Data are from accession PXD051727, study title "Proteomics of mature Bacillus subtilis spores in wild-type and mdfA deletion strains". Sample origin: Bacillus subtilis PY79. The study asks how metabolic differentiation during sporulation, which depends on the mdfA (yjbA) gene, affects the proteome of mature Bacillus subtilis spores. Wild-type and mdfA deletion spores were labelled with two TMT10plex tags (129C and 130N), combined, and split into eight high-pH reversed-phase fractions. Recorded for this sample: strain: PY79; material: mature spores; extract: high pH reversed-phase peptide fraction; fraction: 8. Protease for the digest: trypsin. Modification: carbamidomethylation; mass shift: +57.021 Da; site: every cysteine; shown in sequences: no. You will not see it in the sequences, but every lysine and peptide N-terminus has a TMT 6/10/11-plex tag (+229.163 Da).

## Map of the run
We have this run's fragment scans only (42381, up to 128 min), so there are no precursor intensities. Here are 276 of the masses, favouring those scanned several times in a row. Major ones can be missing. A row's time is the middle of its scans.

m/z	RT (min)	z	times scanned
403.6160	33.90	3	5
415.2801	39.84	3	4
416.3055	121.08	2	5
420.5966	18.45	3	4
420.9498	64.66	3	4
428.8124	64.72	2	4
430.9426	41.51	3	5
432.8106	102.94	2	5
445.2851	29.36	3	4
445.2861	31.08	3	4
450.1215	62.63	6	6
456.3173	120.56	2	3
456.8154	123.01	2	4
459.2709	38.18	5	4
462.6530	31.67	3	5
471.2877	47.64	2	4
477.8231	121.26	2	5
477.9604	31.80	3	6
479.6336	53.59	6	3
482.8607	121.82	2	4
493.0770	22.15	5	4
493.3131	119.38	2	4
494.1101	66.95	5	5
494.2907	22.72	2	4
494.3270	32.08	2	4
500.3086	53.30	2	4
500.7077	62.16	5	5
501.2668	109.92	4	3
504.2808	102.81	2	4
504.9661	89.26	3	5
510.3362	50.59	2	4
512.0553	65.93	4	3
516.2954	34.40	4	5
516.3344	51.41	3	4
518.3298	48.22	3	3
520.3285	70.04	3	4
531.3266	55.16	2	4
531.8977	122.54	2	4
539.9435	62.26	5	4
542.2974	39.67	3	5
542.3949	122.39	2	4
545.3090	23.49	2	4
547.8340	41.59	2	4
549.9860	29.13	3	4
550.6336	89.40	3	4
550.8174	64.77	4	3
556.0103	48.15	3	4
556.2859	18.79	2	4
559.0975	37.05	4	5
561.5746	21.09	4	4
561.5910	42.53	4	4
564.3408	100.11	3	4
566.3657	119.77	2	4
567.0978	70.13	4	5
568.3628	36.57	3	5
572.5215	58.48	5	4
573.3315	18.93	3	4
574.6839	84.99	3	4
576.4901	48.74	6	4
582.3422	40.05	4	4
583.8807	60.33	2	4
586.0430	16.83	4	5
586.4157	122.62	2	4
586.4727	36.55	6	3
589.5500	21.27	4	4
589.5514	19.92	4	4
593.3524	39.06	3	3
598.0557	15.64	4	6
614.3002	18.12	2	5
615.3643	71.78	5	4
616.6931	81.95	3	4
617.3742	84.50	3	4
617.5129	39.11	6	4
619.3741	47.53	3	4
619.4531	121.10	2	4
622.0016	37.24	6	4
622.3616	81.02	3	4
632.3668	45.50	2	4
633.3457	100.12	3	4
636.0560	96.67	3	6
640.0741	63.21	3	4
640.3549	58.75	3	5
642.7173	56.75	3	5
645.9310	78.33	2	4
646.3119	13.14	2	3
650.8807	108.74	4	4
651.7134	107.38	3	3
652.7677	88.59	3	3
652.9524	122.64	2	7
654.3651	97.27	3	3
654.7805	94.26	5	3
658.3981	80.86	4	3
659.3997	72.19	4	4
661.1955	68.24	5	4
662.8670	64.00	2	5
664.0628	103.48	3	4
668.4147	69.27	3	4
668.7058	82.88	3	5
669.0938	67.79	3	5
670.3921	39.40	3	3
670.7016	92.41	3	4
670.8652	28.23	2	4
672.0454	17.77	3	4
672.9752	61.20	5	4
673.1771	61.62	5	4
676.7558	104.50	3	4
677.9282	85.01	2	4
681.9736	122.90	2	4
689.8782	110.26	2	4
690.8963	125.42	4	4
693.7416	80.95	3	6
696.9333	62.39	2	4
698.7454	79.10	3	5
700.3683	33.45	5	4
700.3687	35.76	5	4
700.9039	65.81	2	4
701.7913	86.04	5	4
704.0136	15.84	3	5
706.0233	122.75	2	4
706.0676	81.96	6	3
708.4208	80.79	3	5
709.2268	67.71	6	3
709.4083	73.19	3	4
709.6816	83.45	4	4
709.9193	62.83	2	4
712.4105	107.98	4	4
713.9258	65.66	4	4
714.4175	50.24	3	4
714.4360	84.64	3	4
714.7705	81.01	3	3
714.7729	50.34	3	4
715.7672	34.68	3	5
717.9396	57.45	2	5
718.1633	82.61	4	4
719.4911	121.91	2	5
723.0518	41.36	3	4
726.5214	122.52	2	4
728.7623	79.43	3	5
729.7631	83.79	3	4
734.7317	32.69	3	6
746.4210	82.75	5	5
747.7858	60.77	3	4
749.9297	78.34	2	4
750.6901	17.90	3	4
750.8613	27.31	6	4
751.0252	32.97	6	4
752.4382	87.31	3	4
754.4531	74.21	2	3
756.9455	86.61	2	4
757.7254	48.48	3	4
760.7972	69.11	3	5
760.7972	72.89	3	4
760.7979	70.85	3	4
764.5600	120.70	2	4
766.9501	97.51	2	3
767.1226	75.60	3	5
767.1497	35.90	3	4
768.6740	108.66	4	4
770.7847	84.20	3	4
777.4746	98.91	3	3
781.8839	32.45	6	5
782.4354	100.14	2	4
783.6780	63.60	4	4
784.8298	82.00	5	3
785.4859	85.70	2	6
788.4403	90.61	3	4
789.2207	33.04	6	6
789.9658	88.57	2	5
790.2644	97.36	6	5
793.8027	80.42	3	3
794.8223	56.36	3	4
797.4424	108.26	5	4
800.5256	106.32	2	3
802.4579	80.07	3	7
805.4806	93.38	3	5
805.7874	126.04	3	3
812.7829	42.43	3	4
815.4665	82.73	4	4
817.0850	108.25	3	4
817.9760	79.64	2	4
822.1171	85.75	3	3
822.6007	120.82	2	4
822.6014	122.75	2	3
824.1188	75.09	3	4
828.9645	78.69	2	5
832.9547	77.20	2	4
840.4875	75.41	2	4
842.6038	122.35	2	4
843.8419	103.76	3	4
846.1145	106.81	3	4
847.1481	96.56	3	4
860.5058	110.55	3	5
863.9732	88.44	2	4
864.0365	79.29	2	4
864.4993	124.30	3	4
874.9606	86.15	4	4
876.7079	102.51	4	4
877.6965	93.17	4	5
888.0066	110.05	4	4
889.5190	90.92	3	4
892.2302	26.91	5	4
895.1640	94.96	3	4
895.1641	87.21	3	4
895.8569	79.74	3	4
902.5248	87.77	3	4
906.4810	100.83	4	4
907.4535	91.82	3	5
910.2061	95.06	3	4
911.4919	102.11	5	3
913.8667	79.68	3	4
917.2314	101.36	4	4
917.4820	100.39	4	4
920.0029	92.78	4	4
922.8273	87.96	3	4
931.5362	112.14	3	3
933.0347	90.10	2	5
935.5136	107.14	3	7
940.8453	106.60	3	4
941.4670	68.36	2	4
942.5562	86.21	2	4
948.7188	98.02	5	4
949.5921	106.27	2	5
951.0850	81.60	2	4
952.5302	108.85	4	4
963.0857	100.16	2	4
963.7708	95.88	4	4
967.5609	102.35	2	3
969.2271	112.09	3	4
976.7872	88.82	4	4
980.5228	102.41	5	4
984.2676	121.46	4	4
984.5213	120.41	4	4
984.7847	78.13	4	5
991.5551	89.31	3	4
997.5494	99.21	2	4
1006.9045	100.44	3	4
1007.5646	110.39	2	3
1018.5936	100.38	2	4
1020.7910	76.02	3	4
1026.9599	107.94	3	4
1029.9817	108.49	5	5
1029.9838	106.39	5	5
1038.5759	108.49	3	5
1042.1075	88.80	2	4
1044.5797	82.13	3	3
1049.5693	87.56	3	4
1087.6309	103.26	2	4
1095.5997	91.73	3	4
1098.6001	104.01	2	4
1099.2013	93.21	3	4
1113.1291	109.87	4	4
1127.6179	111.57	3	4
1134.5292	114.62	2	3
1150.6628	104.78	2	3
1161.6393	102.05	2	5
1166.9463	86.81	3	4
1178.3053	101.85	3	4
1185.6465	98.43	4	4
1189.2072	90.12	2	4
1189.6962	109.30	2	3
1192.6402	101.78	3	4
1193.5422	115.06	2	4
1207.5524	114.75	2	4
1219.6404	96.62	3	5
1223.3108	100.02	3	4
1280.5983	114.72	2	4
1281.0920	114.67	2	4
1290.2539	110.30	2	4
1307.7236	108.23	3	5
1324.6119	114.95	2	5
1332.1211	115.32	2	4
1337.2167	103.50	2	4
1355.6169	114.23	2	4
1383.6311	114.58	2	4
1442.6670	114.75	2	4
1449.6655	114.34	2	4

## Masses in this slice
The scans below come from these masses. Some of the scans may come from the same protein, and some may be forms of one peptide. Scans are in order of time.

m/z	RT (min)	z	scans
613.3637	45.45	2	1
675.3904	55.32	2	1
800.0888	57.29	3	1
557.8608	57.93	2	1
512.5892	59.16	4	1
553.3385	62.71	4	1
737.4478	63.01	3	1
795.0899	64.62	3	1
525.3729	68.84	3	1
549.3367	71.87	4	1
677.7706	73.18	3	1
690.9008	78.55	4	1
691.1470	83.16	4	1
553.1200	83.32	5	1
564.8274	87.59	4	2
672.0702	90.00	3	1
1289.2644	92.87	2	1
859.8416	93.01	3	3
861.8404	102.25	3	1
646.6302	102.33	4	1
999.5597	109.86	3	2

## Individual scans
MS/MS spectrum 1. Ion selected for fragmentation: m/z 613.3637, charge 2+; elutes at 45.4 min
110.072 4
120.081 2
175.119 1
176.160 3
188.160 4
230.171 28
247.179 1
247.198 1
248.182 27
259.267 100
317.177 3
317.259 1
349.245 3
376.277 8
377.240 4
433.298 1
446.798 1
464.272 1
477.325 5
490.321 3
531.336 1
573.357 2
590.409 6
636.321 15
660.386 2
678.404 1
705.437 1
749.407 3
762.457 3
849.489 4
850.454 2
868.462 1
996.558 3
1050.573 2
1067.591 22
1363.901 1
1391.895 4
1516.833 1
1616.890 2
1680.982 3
Peak identities: Imm-F (120.081) | tag ion (230.171) | a1 (349.245) | y1 (376.277) | b1 (377.240) | b2 (464.272) | y2 (477.325) | y3 (590.409) | b4 (636.321) | y4 (705.437) | b5 (749.407) | y5 (762.457) | y6 (849.489) | b6 (850.454)
Interpretation: FSGDITK [near certain]
Protein: Inosine-5'-monophosphate dehydrogenase (guaB, P21879)

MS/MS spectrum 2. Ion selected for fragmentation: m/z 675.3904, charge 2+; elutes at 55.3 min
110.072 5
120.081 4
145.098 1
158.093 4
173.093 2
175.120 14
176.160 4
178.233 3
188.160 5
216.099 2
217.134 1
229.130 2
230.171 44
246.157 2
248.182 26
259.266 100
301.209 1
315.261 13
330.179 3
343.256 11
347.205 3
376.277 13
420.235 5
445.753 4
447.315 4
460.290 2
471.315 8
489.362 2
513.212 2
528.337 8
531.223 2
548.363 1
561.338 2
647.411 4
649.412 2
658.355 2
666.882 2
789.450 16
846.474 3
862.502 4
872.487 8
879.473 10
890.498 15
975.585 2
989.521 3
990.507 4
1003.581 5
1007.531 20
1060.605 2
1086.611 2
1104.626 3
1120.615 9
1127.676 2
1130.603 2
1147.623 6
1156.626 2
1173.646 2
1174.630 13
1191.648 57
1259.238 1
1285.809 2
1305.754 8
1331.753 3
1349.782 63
Peak identities: Imm-F (120.081) | y1-17 (158.093) | y1 (175.120) | y2-17 (229.130) | tag ion (230.171) | y2 (246.157) | a1 (315.261) | y3-17 (330.179) | b1 (343.256) | y3 (347.205) | y4 (460.290) | b2 (471.315) | b3 (528.337) | y5 (561.338) | y6-17 (658.355) | precursor-17^2+ (666.882) | b5 (789.450) | a6 (862.502) | b6-18 (872.487) | y8 (879.473) | b6 (890.498) | a7 (975.585) | y9-18 (989.521) | y9-17 (990.507) | b7 (1003.581) | y9 (1007.531) | b8-18 (1086.611) | b8 (1104.626) | precursor (1349.782)
Interpretation: IQGFNTLTAR [near certain]
Protein: Inner spore coat protein H (cotH, Q45535)

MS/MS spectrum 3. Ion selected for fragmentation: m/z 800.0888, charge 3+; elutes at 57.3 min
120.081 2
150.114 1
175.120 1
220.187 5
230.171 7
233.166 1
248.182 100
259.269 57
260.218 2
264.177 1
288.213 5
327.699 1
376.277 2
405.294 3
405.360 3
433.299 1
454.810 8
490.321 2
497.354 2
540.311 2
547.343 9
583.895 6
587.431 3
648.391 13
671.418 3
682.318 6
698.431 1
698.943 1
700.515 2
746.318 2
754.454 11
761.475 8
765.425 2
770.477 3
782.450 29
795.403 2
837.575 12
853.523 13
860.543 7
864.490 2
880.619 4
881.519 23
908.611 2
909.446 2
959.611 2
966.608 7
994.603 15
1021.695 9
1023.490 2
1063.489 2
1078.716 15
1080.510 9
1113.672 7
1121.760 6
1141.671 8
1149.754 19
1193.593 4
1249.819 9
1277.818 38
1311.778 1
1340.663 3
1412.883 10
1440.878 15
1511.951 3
Peak identities: Imm-F (120.081) | y1 (175.120) | tag ion (230.171) | b4^2+ (327.699) | b3-17 (540.311) | y6-64 (682.318) | y6 (746.318) | a5 (754.454) | b5-17 (765.425) | b5 (782.450) | y7-64 (795.403) | a6 (853.523) | b6-17 (864.490) | b6 (881.519) | y8-64 (909.446) | a7 (966.608) | b7 (994.603) | y9-64 (1023.490) | y10-64 (1080.510) | a8 (1113.672) | b8 (1141.671) | y11-64 (1193.593) | b10 (1311.778) | y12-64 (1340.663)
Interpretation: RGNPQVIFIGNNISSSYM(+15.99)R [very likely]
Protein: Glucose-6-phosphate isomerase (pgi, P80860)

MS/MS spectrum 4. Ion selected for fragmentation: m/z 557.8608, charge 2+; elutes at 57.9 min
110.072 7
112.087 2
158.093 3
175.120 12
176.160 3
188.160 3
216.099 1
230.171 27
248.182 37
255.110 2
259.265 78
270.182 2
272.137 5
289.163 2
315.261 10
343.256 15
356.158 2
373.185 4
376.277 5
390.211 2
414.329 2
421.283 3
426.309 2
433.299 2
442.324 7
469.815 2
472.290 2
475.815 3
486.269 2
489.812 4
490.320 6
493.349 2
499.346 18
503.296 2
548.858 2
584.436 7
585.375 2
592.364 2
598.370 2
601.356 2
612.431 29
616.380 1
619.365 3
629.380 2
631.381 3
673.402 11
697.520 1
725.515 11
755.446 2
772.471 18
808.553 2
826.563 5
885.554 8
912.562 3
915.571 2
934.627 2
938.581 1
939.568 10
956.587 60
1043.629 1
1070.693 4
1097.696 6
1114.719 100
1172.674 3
Peak identities: Imm-R-17 (112.087) | y1-17 (158.093) | y1 (175.120) | tag ion (230.171) | int(VGI) (270.182) | y2-17 (272.137) | y2 (289.163) | a1 (315.261) | b1 (343.256) | y3-17 (373.185) | y3 (390.211) | a2 (414.329) | b2 (442.324) | y4-17 (486.269) | b3 (499.346) | y4 (503.296) | precursor-18^2+ (548.858) | a4 (584.436) | y5-18 (598.370) | b4 (612.431) | y5 (616.380) | y6 (673.402) | a5 (697.520) | b5 (725.515) | y7-17 (755.446) | y7 (772.471) | b6-18 (808.553) | b6 (826.563) | precursor (1114.719)
Interpretation: LVGIITNR [near certain]
Protein: Inosine-5'-monophosphate dehydrogenase (guaB, P21879)

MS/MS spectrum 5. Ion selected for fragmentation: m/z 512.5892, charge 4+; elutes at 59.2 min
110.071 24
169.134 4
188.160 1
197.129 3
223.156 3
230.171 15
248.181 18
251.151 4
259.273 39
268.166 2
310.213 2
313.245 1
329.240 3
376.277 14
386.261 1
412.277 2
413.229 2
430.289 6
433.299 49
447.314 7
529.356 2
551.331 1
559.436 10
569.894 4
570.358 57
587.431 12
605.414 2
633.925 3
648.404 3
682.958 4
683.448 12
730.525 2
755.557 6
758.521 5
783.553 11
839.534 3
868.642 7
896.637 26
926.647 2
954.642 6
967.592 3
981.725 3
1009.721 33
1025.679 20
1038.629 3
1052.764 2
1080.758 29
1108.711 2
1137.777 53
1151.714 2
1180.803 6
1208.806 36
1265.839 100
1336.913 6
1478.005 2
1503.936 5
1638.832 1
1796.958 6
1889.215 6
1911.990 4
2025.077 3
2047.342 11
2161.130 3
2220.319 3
Peak identities: Imm-H (110.071) | int(PV-28) (169.134) | int(PV) (197.129) | int(LH-28) (223.156) | tag ion (230.171) | int(LH) (251.151) | int(PVI) (310.213) | y1 (376.277) | y2 (433.299) | a1 (559.436) | y3 (570.358) | b1 (587.431) | b10^2+ (682.958) | y4 (683.448) | a3 (755.557) | b3 (783.553) | y6 (839.534) | a4 (868.642) | b4 (896.637) | y8 (967.592) | a5 (981.725) | b5 (1009.721) | y9 (1038.629) | a6 (1052.764) | b6 (1080.758) | b7 (1137.777) | y10 (1151.714) | b9 (1265.839) | b11 (1478.005) | precursor (2047.342)
Interpretation: KPVILAGAGVLHGK [near certain]
Protein: Acetolactate synthase large subunit (ilvB, P37251)

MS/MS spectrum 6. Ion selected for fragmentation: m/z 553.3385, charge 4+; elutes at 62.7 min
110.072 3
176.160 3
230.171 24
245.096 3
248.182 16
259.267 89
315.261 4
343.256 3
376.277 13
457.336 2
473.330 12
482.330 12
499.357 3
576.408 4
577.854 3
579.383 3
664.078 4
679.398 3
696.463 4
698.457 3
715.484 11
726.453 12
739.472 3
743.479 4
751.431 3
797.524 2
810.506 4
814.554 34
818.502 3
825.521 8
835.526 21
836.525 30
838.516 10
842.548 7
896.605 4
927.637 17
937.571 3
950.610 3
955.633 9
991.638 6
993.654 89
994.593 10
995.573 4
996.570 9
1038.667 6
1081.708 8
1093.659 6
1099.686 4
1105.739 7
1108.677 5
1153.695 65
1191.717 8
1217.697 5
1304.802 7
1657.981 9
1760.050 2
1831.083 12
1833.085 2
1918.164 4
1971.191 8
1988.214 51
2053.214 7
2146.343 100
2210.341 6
Peak identities: tag ion (230.171) | a1 (315.261) | b1 (343.256) | y1 (376.277) | b2-17 (482.330) | b2 (499.357) | b3-17 (579.383) | a4 (715.484) | b4-17 (726.453) | b4 (743.479) | a5 (814.554) | b5-17 (825.521) | b5 (842.548) | y3 (896.605) | a6 (927.637) | b6 (955.633) | y4 (993.654) | b7-64 (1038.667) | y5 (1108.677) | b8-64 (1153.695) | y6-64 (1191.717) | b8 (1217.697) | y7-64 (1304.802) | precursor (2210.341)
Interpretation: IRPFVLM(+15.99)DPYKK [near certain]
Protein: Inner spore coat protein H (cotH, Q45535)

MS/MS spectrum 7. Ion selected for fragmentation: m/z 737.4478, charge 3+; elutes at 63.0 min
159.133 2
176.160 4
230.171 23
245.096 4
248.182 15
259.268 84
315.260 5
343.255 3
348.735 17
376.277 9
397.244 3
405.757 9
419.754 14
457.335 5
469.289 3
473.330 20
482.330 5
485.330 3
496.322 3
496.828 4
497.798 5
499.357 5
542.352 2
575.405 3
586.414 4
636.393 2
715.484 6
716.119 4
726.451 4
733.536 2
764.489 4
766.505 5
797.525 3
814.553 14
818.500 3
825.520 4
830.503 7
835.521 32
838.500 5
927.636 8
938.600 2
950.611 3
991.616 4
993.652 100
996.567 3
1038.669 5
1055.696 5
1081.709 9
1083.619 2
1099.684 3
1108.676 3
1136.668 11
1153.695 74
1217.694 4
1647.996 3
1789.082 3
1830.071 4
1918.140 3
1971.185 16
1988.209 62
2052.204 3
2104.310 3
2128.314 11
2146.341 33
The same neutral mass as scan 6, at another charge and at about the same time. The peaks in common include that scan's b1, b2, b8, y1, y4 and y5.
Peak identities: tag ion (230.171) | a1 (315.260) | b1 (343.255) | y1 (376.277) | b2-17 (482.330) | b2 (499.357) | precursor-64^3+ (716.119) | b4-17 (726.451) | y2 (733.536) | b5-17 (825.520) | b6-17 (938.600) | y4 (993.652) | b7-64 (1038.669) | y5 (1108.676) | b8-64 (1153.695) | b8 (1217.694) | y10-64 (1647.996)
Interpretation: IRPFVLM(+15.99)DPYKK [near certain]
Protein: Inner spore coat protein H (cotH, Q45535)

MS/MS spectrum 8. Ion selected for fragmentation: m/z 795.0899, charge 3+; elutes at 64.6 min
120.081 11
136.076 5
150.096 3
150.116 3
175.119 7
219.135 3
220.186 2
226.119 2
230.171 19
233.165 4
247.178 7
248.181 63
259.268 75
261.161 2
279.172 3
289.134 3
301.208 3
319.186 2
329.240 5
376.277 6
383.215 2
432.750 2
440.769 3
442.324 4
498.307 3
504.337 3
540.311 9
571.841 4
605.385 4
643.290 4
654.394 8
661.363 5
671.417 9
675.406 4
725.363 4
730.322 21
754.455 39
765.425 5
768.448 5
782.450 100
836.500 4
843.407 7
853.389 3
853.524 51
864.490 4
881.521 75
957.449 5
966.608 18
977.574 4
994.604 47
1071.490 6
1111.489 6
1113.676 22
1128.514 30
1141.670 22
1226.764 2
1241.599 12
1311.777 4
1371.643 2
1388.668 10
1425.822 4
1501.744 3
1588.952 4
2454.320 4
Peak identities: Imm-F (120.081) | Imm-Y (136.076) | y1 (175.119) | int(PQ) (226.119) | tag ion (230.171) | int(IF-28) (233.165) | int(IF) (261.161) | b3^2+ (279.172) | y2-17 (289.134) | b4-17^2+ (319.186) | b5-17^2+ (383.215) | b6-17^2+ (432.750) | b3-17 (540.311) | y5 (643.290) | b4 (654.394) | y6 (730.322) | a5 (754.455) | b5-17 (765.425) | b5 (782.450) | y7 (843.407) | a6 (853.524) | b6-17 (864.490) | b6 (881.521) | y8 (957.449) | a7 (966.608) | b7-17 (977.574) | b7 (994.604) | y9 (1071.490) | y10-17 (1111.489) | a8 (1113.676) | y10 (1128.514) | b8 (1141.670) | y11 (1241.599) | b10 (1311.777) | y12-17 (1371.643) | y12 (1388.668) | b11 (1425.822) | y13 (1501.744)
Interpretation: RGNPQVIFIGNNISSSYMR picked at isotope +1 [near certain]
Protein: Glucose-6-phosphate isomerase (pgi, P80860)

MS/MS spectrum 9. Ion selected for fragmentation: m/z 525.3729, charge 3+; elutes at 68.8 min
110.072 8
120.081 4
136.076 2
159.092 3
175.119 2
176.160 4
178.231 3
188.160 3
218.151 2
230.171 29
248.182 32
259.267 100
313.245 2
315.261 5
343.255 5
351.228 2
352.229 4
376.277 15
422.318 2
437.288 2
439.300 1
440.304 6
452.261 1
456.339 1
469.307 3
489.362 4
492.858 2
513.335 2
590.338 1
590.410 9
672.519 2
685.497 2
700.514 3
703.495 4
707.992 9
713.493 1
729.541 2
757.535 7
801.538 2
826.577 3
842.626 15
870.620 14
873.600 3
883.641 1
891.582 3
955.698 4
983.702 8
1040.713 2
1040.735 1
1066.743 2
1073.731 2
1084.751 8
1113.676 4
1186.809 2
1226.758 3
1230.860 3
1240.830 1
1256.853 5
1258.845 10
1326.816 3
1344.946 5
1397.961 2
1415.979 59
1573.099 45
Peak identities: tag ion (230.171) | a1 (315.261) | b1 (343.255) | y1 (376.277) | y2 (489.362) | y3 (590.410) | a2 (672.519) | b2 (700.514) | y4 (703.495) | a3 (729.541) | b3 (757.535) | a4 (842.626) | b4 (870.620) | y6 (873.600) | b5 (983.702) | b6-18 (1066.743) | b6 (1084.751) | y7 (1230.860) | precursor (1573.099)
Interpretation: LKGLITIK picked at isotope +1 [near certain]
Protein: Inosine-5'-monophosphate dehydrogenase (guaB, P21879)

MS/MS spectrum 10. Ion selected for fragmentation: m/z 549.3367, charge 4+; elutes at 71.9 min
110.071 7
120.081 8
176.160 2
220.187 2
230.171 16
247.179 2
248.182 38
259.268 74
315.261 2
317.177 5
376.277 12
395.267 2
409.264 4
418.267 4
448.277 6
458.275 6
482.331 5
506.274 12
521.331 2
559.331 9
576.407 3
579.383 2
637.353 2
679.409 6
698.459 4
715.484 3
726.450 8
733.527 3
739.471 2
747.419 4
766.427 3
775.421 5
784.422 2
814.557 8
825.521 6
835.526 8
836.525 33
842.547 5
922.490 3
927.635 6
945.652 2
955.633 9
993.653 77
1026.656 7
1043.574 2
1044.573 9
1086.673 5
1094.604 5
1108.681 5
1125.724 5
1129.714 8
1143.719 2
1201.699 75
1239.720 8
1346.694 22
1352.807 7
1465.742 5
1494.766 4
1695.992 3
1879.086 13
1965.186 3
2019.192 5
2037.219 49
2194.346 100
Compared with scan 7, the neutral mass is about 16.00 Da lighter. Shared peaks include scan 7's y1, y4 and y5. Moved by the same mass: scan 7's b8 to 1201.699.
Peak identities: Imm-F (120.081) | tag ion (230.171) | a1 (315.261) | y1 (376.277) | b2-17 (482.331) | b3-17 (579.383) | a5 (814.557) | b5-17 (825.521) | b5 (842.547) | a6 (927.635) | b6 (955.633) | y4 (993.653) | b7 (1086.673) | y5 (1108.681) | b8 (1201.699) | y6 (1239.720) | y7 (1352.807) | y10 (1695.992) | precursor (2194.346)
Interpretation: IRPFVLMDPYKK [very likely]
Protein: Inner spore coat protein H (cotH, Q45535)

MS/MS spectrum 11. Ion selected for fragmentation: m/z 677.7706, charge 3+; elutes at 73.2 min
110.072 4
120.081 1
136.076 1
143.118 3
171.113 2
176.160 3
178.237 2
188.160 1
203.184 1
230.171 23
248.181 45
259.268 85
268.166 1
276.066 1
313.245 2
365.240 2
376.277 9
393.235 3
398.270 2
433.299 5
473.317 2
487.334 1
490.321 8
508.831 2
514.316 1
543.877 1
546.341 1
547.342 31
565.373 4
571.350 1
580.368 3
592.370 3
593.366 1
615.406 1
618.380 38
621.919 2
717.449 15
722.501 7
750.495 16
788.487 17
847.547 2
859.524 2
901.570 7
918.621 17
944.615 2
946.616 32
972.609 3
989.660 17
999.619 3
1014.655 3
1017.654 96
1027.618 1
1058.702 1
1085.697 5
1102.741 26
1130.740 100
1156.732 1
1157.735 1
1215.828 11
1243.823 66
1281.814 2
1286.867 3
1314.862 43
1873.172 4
Peak identities: Imm-Y (136.076) | int(VA-28) (143.118) | int(VA) (171.113) | tag ion (230.171) | int(PVA) (268.166) | a1 (365.240) | y1 (376.277) | b1 (393.235) | y2 (433.299) | y3 (490.321) | y4 (547.342) | int(PVALLA) (565.373) | y5 (618.380) | y6 (717.449) | a2 (722.501) | b2 (750.495) | y7 (788.487) | b3 (847.547) | y8 (901.570) | a4 (918.621) | b4 (946.616) | a5 (989.660) | y9 (1014.655) | b5 (1017.654) | y10 (1085.697) | a6 (1102.741) | b6 (1130.740) | a7 (1215.828) | b7 (1243.823) | y12 (1281.814) | a8 (1286.867) | b8 (1314.862)
Interpretation: YKPVALLAVAGGGK [near certain]
Protein: FMN-dependent NADPH-azoreductase (azr, O07529)

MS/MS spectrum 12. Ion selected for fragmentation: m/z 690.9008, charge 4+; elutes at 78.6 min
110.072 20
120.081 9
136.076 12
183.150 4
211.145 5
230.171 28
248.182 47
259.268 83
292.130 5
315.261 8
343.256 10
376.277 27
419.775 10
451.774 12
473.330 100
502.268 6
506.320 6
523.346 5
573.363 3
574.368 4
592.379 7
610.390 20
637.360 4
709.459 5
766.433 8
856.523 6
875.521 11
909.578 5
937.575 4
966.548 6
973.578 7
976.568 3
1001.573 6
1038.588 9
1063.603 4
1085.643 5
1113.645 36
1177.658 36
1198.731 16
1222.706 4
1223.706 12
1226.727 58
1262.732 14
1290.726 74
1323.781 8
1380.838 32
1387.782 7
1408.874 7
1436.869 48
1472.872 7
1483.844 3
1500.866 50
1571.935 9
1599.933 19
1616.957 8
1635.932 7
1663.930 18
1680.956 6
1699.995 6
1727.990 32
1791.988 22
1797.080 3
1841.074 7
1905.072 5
Peak identities: Imm-H (110.072) | Imm-F (120.081) | Imm-Y (136.076) | int(LP-28) (183.150) | int(LP) (211.145) | tag ion (230.171) | int(YQ) (292.130) | y1 (376.277) | y2 (473.330) | int(PLYQ) (502.268) | y3-18 (592.379) | y3 (610.390) | b7-17^2+ (637.360) | y4 (709.459) | y5 (856.523) | b4 (976.568) | b5 (1063.603) | b6-64 (1113.645) | b7-64 (1226.727) | a7 (1262.732) | b7 (1290.726) | b8-64 (1323.781) | b8 (1387.782) | b9-64 (1436.869) | a9 (1472.872) | b9-17 (1483.844) | b9 (1500.866) | b10-64 (1599.933) | a10 (1635.932) | b10 (1663.930) | b11-64 (1727.990) | b11 (1791.988) | b12-64 (1841.074) | b12 (1905.072)
Interpretation: M(+15.99)KNQSNLPLYQLFVHPK [near certain]
Protein: Inner spore coat protein H (cotH, Q45535)

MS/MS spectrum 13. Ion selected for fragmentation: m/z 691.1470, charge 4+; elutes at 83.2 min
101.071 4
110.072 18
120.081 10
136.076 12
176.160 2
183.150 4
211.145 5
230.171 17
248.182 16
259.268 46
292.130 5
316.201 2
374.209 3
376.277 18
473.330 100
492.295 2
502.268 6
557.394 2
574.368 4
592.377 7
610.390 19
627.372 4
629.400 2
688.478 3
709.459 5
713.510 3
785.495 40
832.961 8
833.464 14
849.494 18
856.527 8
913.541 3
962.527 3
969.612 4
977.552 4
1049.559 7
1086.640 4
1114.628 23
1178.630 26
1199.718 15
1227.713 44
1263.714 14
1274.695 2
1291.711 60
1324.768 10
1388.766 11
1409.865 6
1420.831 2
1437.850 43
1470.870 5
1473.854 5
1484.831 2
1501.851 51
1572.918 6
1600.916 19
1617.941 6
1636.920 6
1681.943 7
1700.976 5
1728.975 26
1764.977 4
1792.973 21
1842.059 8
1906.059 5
Against scan 12, the neutral mass is about 0.98 Da heavier. Recurring here: scan 12's y1, y2, y3, y4 and y5. Moved by the same mass: that scan's b4 to 977.552, b7 to 1291.711, b8 to 1388.766, b9 to 1501.851, b11 to 1792.973.
Peak identities: Imm-Q (101.071) | Imm-H (110.072) | Imm-F (120.081) | Imm-Y (136.076) | int(LP-28) (183.150) | int(LP) (211.145) | tag ion (230.171) | int(YQ) (292.130) | int(PLY) (374.209) | y1 (376.277) | y2 (473.330) | int(PLYQ) (502.268) | y3-18 (592.377) | y3 (610.390) | y4 (709.459) | b3-64 (785.495) | b10^2+ (832.961) | b10^2+ isotope (833.464) | b3 (849.494) | y5 (856.527) | y6 (969.612) | b4 (977.552) | b6-64 (1114.628) | b6 (1178.630) | b7-64 (1227.713) | a7 (1263.714) | b7-17 (1274.695) | b7 (1291.711) | b8-64 (1324.768) | b8 (1388.766) | b9-64 (1437.850) | y10 (1470.870) | a9 (1473.854) | b9-17 (1484.831) | b9 (1501.851) | b10-64 (1600.916) | b11-64 (1728.975) | a11 (1764.977) | b11 (1792.973) | b12-64 (1842.059) | b12 (1906.059)
Interpretation: M(+15.99)KN(+0.98)QSNLPLYQLFVHPK [near certain]
Protein: Inner spore coat protein H (cotH, Q45535)

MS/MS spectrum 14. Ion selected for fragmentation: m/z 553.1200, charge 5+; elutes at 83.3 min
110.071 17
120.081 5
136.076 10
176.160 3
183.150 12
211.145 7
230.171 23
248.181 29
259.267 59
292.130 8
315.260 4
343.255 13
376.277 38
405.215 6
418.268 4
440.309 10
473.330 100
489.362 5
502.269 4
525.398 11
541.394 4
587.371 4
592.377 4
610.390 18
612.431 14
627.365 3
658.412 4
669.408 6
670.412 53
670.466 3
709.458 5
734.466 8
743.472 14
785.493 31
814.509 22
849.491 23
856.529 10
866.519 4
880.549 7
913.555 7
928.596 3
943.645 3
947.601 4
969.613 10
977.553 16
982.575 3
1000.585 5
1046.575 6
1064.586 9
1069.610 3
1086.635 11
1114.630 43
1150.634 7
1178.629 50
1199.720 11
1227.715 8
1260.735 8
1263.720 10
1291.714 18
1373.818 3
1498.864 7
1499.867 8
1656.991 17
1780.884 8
Same neutral mass as scan 13, in a different charge state and at about the same time. The peaks in common include that scan's b6, b7, y1, y2, y3, y4, y5 and y6.
Peak identities: Imm-H (110.071) | Imm-F (120.081) | Imm-Y (136.076) | int(LP-28) (183.150) | int(LP) (211.145) | tag ion (230.171) | int(YQ) (292.130) | y1 (376.277) | int(LYQ) (405.215) | y2 (473.330) | int(PLYQ) (502.269) | y3-18 (592.377) | y3 (610.390) | b2-64 (670.466) | y4 (709.458) | b2 (734.466) | b3-64 (785.493) | b3 (849.491) | y5 (856.529) | b4-64 (913.555) | y6 (969.613) | b4 (977.553) | b5-64 (1000.585) | b5-18 (1046.575) | b5 (1064.586) | b6-64 (1114.630) | a6 (1150.634) | b6 (1178.629) | b7-64 (1227.715) | y8 (1260.735) | a7 (1263.720) | b7 (1291.714) | y9 (1373.818)
Interpretation: M(+15.99)KN(+0.98)QSNLPLYQLFVHPK [very likely]
Protein: Inner spore coat protein H (cotH, Q45535)

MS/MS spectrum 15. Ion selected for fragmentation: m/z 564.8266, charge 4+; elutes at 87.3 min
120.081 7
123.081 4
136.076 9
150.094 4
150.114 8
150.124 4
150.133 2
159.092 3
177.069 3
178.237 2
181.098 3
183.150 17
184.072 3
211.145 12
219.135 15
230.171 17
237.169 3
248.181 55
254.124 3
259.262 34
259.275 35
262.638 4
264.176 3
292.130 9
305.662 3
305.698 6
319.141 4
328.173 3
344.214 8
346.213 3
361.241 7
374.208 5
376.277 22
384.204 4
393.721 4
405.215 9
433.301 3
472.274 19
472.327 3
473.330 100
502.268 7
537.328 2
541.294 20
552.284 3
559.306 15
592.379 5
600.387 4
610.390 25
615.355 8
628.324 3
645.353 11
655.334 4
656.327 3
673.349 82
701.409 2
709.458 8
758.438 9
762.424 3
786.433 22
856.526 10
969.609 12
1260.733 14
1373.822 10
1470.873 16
Relative to scan 12, this peptide measures about 504.30 Da lighter. Recurring here: that scan's y1, y2, y3, y4 and y5. Moved by the same mass: scan 12's b4 to 472.274 (b2 here), b5 to 559.306 (b3 here), b7 to 786.433 (b5 here).
Peak identities: Imm-F (120.081) | Imm-Y (136.076) | int(LP-28) (183.150) | int(LP) (211.145) | tag ion (230.171) | y2^2+ (237.169) | int(YQ) (292.130) | y3^2+ (305.698) | b1 (344.214) | int(PLY) (374.208) | y1 (376.277) | int(FVH) (384.204) | int(LYQ) (405.215) | b2 (472.274) | y2 (473.330) | int(PLYQ) (502.268) | b3-18 (541.294) | int(YQLF) (552.284) | b3 (559.306) | y3-18 (592.379) | y3 (610.390) | int(PLYQL) (615.355) | a4 (645.353) | b4-18 (655.334) | b4-17 (656.327) | b4 (673.349) | y4 (709.458) | a5 (758.438) | int(PLYQLF) (762.424) | b5 (786.433) | y5 (856.526) | y6 (969.609) | y8 (1260.733) | y9 (1373.822) | y10 (1470.873)
Interpretation: NQSNLPLYQLFVHPK [near certain]
Protein: Inner spore coat protein H (cotH, Q45535)

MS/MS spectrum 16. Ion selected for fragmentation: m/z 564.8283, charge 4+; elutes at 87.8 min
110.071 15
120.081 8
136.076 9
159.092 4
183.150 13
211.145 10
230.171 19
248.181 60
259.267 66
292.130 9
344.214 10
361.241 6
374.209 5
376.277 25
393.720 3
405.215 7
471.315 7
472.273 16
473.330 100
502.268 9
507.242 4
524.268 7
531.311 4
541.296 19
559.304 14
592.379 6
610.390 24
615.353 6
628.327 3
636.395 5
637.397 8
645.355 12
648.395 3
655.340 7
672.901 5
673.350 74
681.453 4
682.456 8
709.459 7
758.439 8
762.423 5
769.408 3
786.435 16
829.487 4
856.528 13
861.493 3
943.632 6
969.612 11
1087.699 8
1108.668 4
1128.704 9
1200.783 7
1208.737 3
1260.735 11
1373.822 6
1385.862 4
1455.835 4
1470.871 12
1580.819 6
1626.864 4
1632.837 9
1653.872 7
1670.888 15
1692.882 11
Same precursor as scan 15. Recurring here: scan 15's y2, y3, y4, y5, y6, y8, y9 and y10.
Peak identities: Imm-H (110.071) | Imm-F (120.081) | Imm-Y (136.076) | int(LP-28) (183.150) | int(LP) (211.145) | tag ion (230.171) | int(YQ) (292.130) | b1 (344.214) | int(PLY) (374.209) | y1 (376.277) | int(LYQ) (405.215) | b2 (472.273) | y2 (473.330) | int(PLYQ) (502.268) | a3 (531.311) | b3-18 (541.296) | b3 (559.304) | y3-18 (592.379) | y3 (610.390) | int(PLYQL) (615.353) | a4 (645.355) | b4-18 (655.340) | b4 (673.350) | y4 (709.459) | a5 (758.439) | int(PLYQLF) (762.423) | b5-17 (769.408) | b5 (786.435) | y5 (856.528) | y6 (969.612) | y8 (1260.735) | y9 (1373.822) | y10 (1470.871)
Interpretation: NQSNLPLYQLFVHPK [near certain]
Protein: Inner spore coat protein H (cotH, Q45535)

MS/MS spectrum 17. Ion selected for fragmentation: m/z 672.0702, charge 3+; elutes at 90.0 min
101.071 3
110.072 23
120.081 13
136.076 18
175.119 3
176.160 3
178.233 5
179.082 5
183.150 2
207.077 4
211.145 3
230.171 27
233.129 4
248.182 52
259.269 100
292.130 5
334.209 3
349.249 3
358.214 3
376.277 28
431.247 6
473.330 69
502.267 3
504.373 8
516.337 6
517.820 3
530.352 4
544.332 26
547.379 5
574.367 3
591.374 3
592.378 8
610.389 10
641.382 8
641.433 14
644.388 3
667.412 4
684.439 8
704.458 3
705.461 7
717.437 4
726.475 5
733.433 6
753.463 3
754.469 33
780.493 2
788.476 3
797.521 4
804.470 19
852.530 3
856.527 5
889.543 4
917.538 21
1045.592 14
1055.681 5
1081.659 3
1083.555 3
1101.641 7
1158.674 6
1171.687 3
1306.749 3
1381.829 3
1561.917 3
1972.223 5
Against scan 15, the neutral mass is about 242.09 Da lighter. Recurring here: that scan's y1, y2, y3 and y5. Shifted by that mass: that scan's b5 to 544.332 (b3 here).
Peak identities: Imm-Q (101.071) | Imm-H (110.072) | Imm-F (120.081) | Imm-Y (136.076) | int(LP-28) (183.150) | int(LP) (211.145) | tag ion (230.171) | int(YQ) (292.130) | y1 (376.277) | b2 (431.247) | y2 (473.330) | int(PLYQ) (502.267) | a3 (516.337) | b3 (544.332) | y3-18 (592.378) | y3 (610.389) | b4 (641.382) | a5 (726.475) | b5 (754.469) | y5 (856.527) | a6 (889.543) | b6 (917.538) | b7 (1045.592) | b8 (1158.674)
Interpretation: SNLPLYQLFVHPK [near certain]
Protein: Inner spore coat protein H (cotH, Q45535)

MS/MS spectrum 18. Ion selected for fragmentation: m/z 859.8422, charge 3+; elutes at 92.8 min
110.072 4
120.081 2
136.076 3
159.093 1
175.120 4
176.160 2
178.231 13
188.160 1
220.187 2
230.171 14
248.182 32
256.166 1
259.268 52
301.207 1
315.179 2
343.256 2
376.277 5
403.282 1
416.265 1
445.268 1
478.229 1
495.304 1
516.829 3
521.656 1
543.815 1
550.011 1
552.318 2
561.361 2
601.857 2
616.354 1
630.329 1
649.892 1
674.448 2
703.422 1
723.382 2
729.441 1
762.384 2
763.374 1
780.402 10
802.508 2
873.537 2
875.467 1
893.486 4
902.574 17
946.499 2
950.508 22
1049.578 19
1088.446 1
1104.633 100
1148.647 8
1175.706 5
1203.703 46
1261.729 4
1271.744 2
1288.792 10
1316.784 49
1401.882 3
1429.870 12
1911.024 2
Peak identities: Imm-Y (136.076) | y1 (175.120) | tag ion (230.171) | int(VVG) (256.166) | b1 (343.256) | y4 (416.265) | b5^2+ (495.304) | b6-18^2+ (543.815) | b8-18^2+ (649.892) | y7 (723.382) | y8-17 (763.374) | y8 (780.402) | y9 (893.486) | b4 (902.574) | y10 (950.508) | y11 (1049.578) | b6 (1104.633) | y12 (1148.647) | a7 (1175.706) | b7 (1203.703) | y13 (1261.729) | a8 (1288.792) | b8 (1316.784) | a9 (1401.882) | b9 (1429.870)
Interpretation: IKSDSDVLLVVGIGGSYLGAR [near certain]
Protein: Glucose-6-phosphate isomerase (pgi, P80860)

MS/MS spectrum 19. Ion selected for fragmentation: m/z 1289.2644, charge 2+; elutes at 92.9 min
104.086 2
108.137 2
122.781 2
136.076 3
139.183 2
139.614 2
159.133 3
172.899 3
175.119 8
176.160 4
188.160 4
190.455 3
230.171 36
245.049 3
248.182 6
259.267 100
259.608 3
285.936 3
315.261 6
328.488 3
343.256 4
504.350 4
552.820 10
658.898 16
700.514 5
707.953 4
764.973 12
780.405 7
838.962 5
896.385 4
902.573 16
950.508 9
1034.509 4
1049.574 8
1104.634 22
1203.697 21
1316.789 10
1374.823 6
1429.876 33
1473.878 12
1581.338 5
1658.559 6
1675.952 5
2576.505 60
Same neutral mass as scan 18, at another charge and at about the same time. The peaks in common include that scan's b6, b7, b8, b9, y1, y8, y10 and y11.
Peak identities: Imm-Y (136.076) | y1 (175.119) | tag ion (230.171) | a1 (315.261) | b1 (343.256) | b2 (700.514) | b10^2+ (764.973) | y8 (780.405) | b4 (902.573) | y10 (950.508) | y11 (1049.574) | b6 (1104.634) | b7 (1203.697) | b8 (1316.789) | y14 (1374.823) | b9 (1429.876) | y15 (1473.878) | y17 (1675.952)
Interpretation: IKSDSDVLLVVGIGGSYLGAR [very likely]
Protein: Glucose-6-phosphate isomerase (pgi, P80860)

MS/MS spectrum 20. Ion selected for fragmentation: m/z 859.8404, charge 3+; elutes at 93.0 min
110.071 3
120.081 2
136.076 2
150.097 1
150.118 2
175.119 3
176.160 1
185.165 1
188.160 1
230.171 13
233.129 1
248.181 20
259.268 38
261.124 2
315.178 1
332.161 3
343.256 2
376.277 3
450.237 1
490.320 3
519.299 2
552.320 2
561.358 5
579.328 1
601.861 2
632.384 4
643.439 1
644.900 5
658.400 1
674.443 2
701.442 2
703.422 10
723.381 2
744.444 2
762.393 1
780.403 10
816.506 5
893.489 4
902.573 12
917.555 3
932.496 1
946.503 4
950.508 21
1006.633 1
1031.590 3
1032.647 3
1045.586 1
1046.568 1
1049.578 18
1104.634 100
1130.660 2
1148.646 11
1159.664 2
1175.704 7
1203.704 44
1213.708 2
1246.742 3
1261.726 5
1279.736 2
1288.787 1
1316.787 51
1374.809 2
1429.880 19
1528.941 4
The same precursor as scan 18 and at about the same time. The peaks in common include scan 18's y1, y7, y8, y9, y10, y11, y12 and y13.
Peak identities: Imm-Y (136.076) | y1 (175.119) | tag ion (230.171) | b1 (343.256) | y5 (579.328) | y7 (723.381) | y8-18 (762.393) | y8 (780.403) | y9 (893.489) | b4 (902.573) | y10-18 (932.496) | y10 (950.508) | y11 (1049.578) | b6 (1104.634) | y12 (1148.646) | a7 (1175.704) | b7 (1203.704) | y13 (1261.726) | a8 (1288.787) | b8 (1316.787) | y14 (1374.809) | b9 (1429.880) | b10 (1528.941)
Interpretation: IKSDSDVLLVVGIGGSYLGAR [near certain]
Protein: Glucose-6-phosphate isomerase (pgi, P80860)
Further peaks fit a co-eluting peptide: TSTIALTNVTVPYALQIANK, charge 3, m/z 859.51; its peaks: y1 (376.277) | y2 (490.320) | b3 (519.299) | y3 (561.358) | b4 (632.384) | y4 (674.443) | b5 (703.422) | b6 (816.506) | b7 (917.555) | b8 (1031.590) | b9 (1130.660) | y9 (1246.742)

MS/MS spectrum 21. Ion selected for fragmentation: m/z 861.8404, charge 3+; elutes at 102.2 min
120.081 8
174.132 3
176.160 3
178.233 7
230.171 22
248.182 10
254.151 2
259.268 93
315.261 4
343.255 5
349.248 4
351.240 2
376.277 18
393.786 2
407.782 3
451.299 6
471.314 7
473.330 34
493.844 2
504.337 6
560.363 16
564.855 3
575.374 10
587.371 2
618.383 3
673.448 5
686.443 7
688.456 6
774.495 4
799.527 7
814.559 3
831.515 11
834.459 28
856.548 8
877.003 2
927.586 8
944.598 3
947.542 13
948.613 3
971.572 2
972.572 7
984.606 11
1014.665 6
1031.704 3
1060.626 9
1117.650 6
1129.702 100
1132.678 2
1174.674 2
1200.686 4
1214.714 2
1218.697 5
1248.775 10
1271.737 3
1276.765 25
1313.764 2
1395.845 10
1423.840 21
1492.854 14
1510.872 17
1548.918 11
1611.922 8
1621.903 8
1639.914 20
Peak identities: Imm-F (120.081) | tag ion (230.171) | b2^2+ (351.240) | y1 (376.277) | b3^2+ (407.782) | b4^2+ (451.299) | y2 (473.330) | y3 (560.363) | y4 (673.448) | y5 (774.495) | b3 (814.559) | y6 (831.515) | b11^2+ (877.003) | y7 (944.598) | b6 (1129.702) | a7 (1248.775) | b7 (1276.765) | a8 (1395.845) | b8 (1423.840) | b9-18 (1492.854) | b9 (1510.872) | a10 (1611.922) | b10-18 (1621.903) | b10 (1639.914)
Interpretation: NKLSLDFFSELGTLSPK [near certain]
Protein: Inner spore coat protein H (cotH, Q45535)

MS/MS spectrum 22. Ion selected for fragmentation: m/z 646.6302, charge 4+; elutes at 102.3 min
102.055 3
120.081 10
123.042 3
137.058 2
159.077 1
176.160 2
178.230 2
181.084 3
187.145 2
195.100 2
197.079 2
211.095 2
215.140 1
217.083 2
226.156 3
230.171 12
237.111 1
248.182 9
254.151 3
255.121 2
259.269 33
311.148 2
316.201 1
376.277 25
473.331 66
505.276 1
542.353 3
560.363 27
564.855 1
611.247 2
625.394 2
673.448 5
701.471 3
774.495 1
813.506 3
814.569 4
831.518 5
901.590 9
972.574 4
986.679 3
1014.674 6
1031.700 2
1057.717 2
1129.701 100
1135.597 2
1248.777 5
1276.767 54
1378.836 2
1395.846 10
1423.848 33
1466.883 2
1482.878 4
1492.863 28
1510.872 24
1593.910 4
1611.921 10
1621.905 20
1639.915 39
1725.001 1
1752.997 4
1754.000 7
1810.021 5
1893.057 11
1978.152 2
Same neutral mass as scan 21, in a different charge state and at about the same time. The peaks in common include that scan's b9, b10, y1, y2, y3, y4, y5 and y6.
Peak identities: Imm-E (102.055) | Imm-F (120.081) | int(GT) (159.077) | int(TL-28) (187.145) | int(TL) (215.140) | int(SE) (217.083) | tag ion (230.171) | y1 (376.277) | y2 (473.331) | y3-18 (542.353) | y3 (560.363) | y4 (673.448) | b2 (701.471) | y5 (774.495) | y6-18 (813.506) | y6 (831.518) | b4 (901.590) | a5 (986.679) | b5 (1014.674) | b6 (1129.701) | a7 (1248.777) | b7 (1276.767) | a8 (1395.846) | b8 (1423.848) | a9 (1482.878) | b9-18 (1492.863) | b9 (1510.872) | a10 (1611.921) | b10-18 (1621.905) | b10 (1639.915) | a11 (1725.001) | b11 (1752.997) | b11 isotope (1754.000) | b12 (1810.021) | b13-18 (1893.057)
Interpretation: NKLSLDFFSELGTLSPK [near certain]
Protein: Inner spore coat protein H (cotH, Q45535)

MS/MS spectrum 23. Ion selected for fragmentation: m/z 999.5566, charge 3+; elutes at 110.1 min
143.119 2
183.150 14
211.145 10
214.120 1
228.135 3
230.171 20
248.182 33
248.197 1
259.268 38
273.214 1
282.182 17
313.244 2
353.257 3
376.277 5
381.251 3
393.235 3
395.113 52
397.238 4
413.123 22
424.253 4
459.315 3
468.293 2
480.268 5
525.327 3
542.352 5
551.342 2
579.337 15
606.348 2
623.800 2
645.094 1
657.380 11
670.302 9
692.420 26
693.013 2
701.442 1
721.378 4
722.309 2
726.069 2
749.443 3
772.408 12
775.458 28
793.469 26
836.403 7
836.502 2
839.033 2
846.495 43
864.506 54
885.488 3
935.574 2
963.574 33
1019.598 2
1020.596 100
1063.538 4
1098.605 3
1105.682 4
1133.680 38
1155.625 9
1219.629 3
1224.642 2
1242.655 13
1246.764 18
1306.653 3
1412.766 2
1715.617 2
Peak identities: int(LP-28) (183.150) | int(LP) (211.145) | int(VN) (214.120) | int(NI) (228.135) | tag ion (230.171) | int(PIA) (282.182) | y1 (376.277) | int(GLLP) (381.251) | b1 (393.235) | y2-64 (459.315) | b2 (480.268) | a3 (551.342) | b3 (579.337) | y3-64 (606.348) | b4 (692.420) | y4-64 (721.378) | b5-18 (775.458) | b5 (793.469) | y5-64 (836.403) | b6-18 (846.495) | b6 (864.506) | a7 (935.574) | b7 (963.574) | b8 (1020.596) | y7-64 (1063.538) | a9 (1105.682) | b9 (1133.680) | y9-64 (1219.629) | b10 (1246.764) | y10-64 (1306.653)
Interpretation: YSVLTAVGLLPIAVSGVNIDDM(+15.99)M(+15.99)K [very likely]
Protein: Glucose-6-phosphate isomerase (pgi, P80860)

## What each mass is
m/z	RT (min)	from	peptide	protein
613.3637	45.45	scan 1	FSGDITK	guaB
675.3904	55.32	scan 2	IQGFNTLTAR	cotH
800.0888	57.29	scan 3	RGNPQVIFIGNNISSSYM(+15.99)R	pgi
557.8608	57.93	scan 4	LVGIITNR	guaB
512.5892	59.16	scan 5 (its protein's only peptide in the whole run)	KPVILAGAGVLHGK	ilvB (rests on one peptide)
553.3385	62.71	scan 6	IRPFVLM(+15.99)DPYKK	cotH
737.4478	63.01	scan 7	IRPFVLM(+15.99)DPYKK	cotH
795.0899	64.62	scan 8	RGNPQVIFIGNNISSSYMR picked at isotope +1	pgi
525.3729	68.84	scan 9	LKGLITIK picked at isotope +1	guaB
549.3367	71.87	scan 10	IRPFVLMDPYKK	cotH
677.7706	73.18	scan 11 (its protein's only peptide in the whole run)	YKPVALLAVAGGGK	azr (rests on one peptide)
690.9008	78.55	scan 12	M(+15.99)KNQSNLPLYQLFVHPK	cotH
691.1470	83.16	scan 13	M(+15.99)KN(+0.98)QSNLPLYQLFVHPK	cotH
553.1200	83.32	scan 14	M(+15.99)KN(+0.98)QSNLPLYQLFVHPK	cotH
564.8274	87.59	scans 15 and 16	NQSNLPLYQLFVHPK	cotH
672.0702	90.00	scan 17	SNLPLYQLFVHPK	cotH
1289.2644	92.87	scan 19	IKSDSDVLLVVGIGGSYLGAR	pgi
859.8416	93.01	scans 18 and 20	IKSDSDVLLVVGIGGSYLGAR	pgi
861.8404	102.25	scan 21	NKLSLDFFSELGTLSPK	cotH
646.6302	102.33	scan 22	NKLSLDFFSELGTLSPK	cotH
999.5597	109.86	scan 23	YSVLTAVGLLPIAVSGVNIDDM(+15.99)M(+15.99)K	pgi

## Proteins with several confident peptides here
- Scans 1, 4 and 9: 3 peptides of Inosine-5'-monophosphate dehydrogenase (guaB, P21879). These scans cover residues 134-141, 195-202 and 346-352 of its 488 residues.
- Scans 2, 6, 7, 10, 12, 13, 14, 15, 16, 17, 21 and 22: 6 peptides of Inner spore coat protein H (cotH, Q45535). These scans cover residues 1-17, 92-108, 272-281 and 320-331 of its 362 residues.
- Scans 3, 8, 18, 19, 20 and 23: 3 peptides of Glucose-6-phosphate isomerase (pgi, P80860). These scans cover residues 69-89, 108-126 and 208-231 of its 450 residues.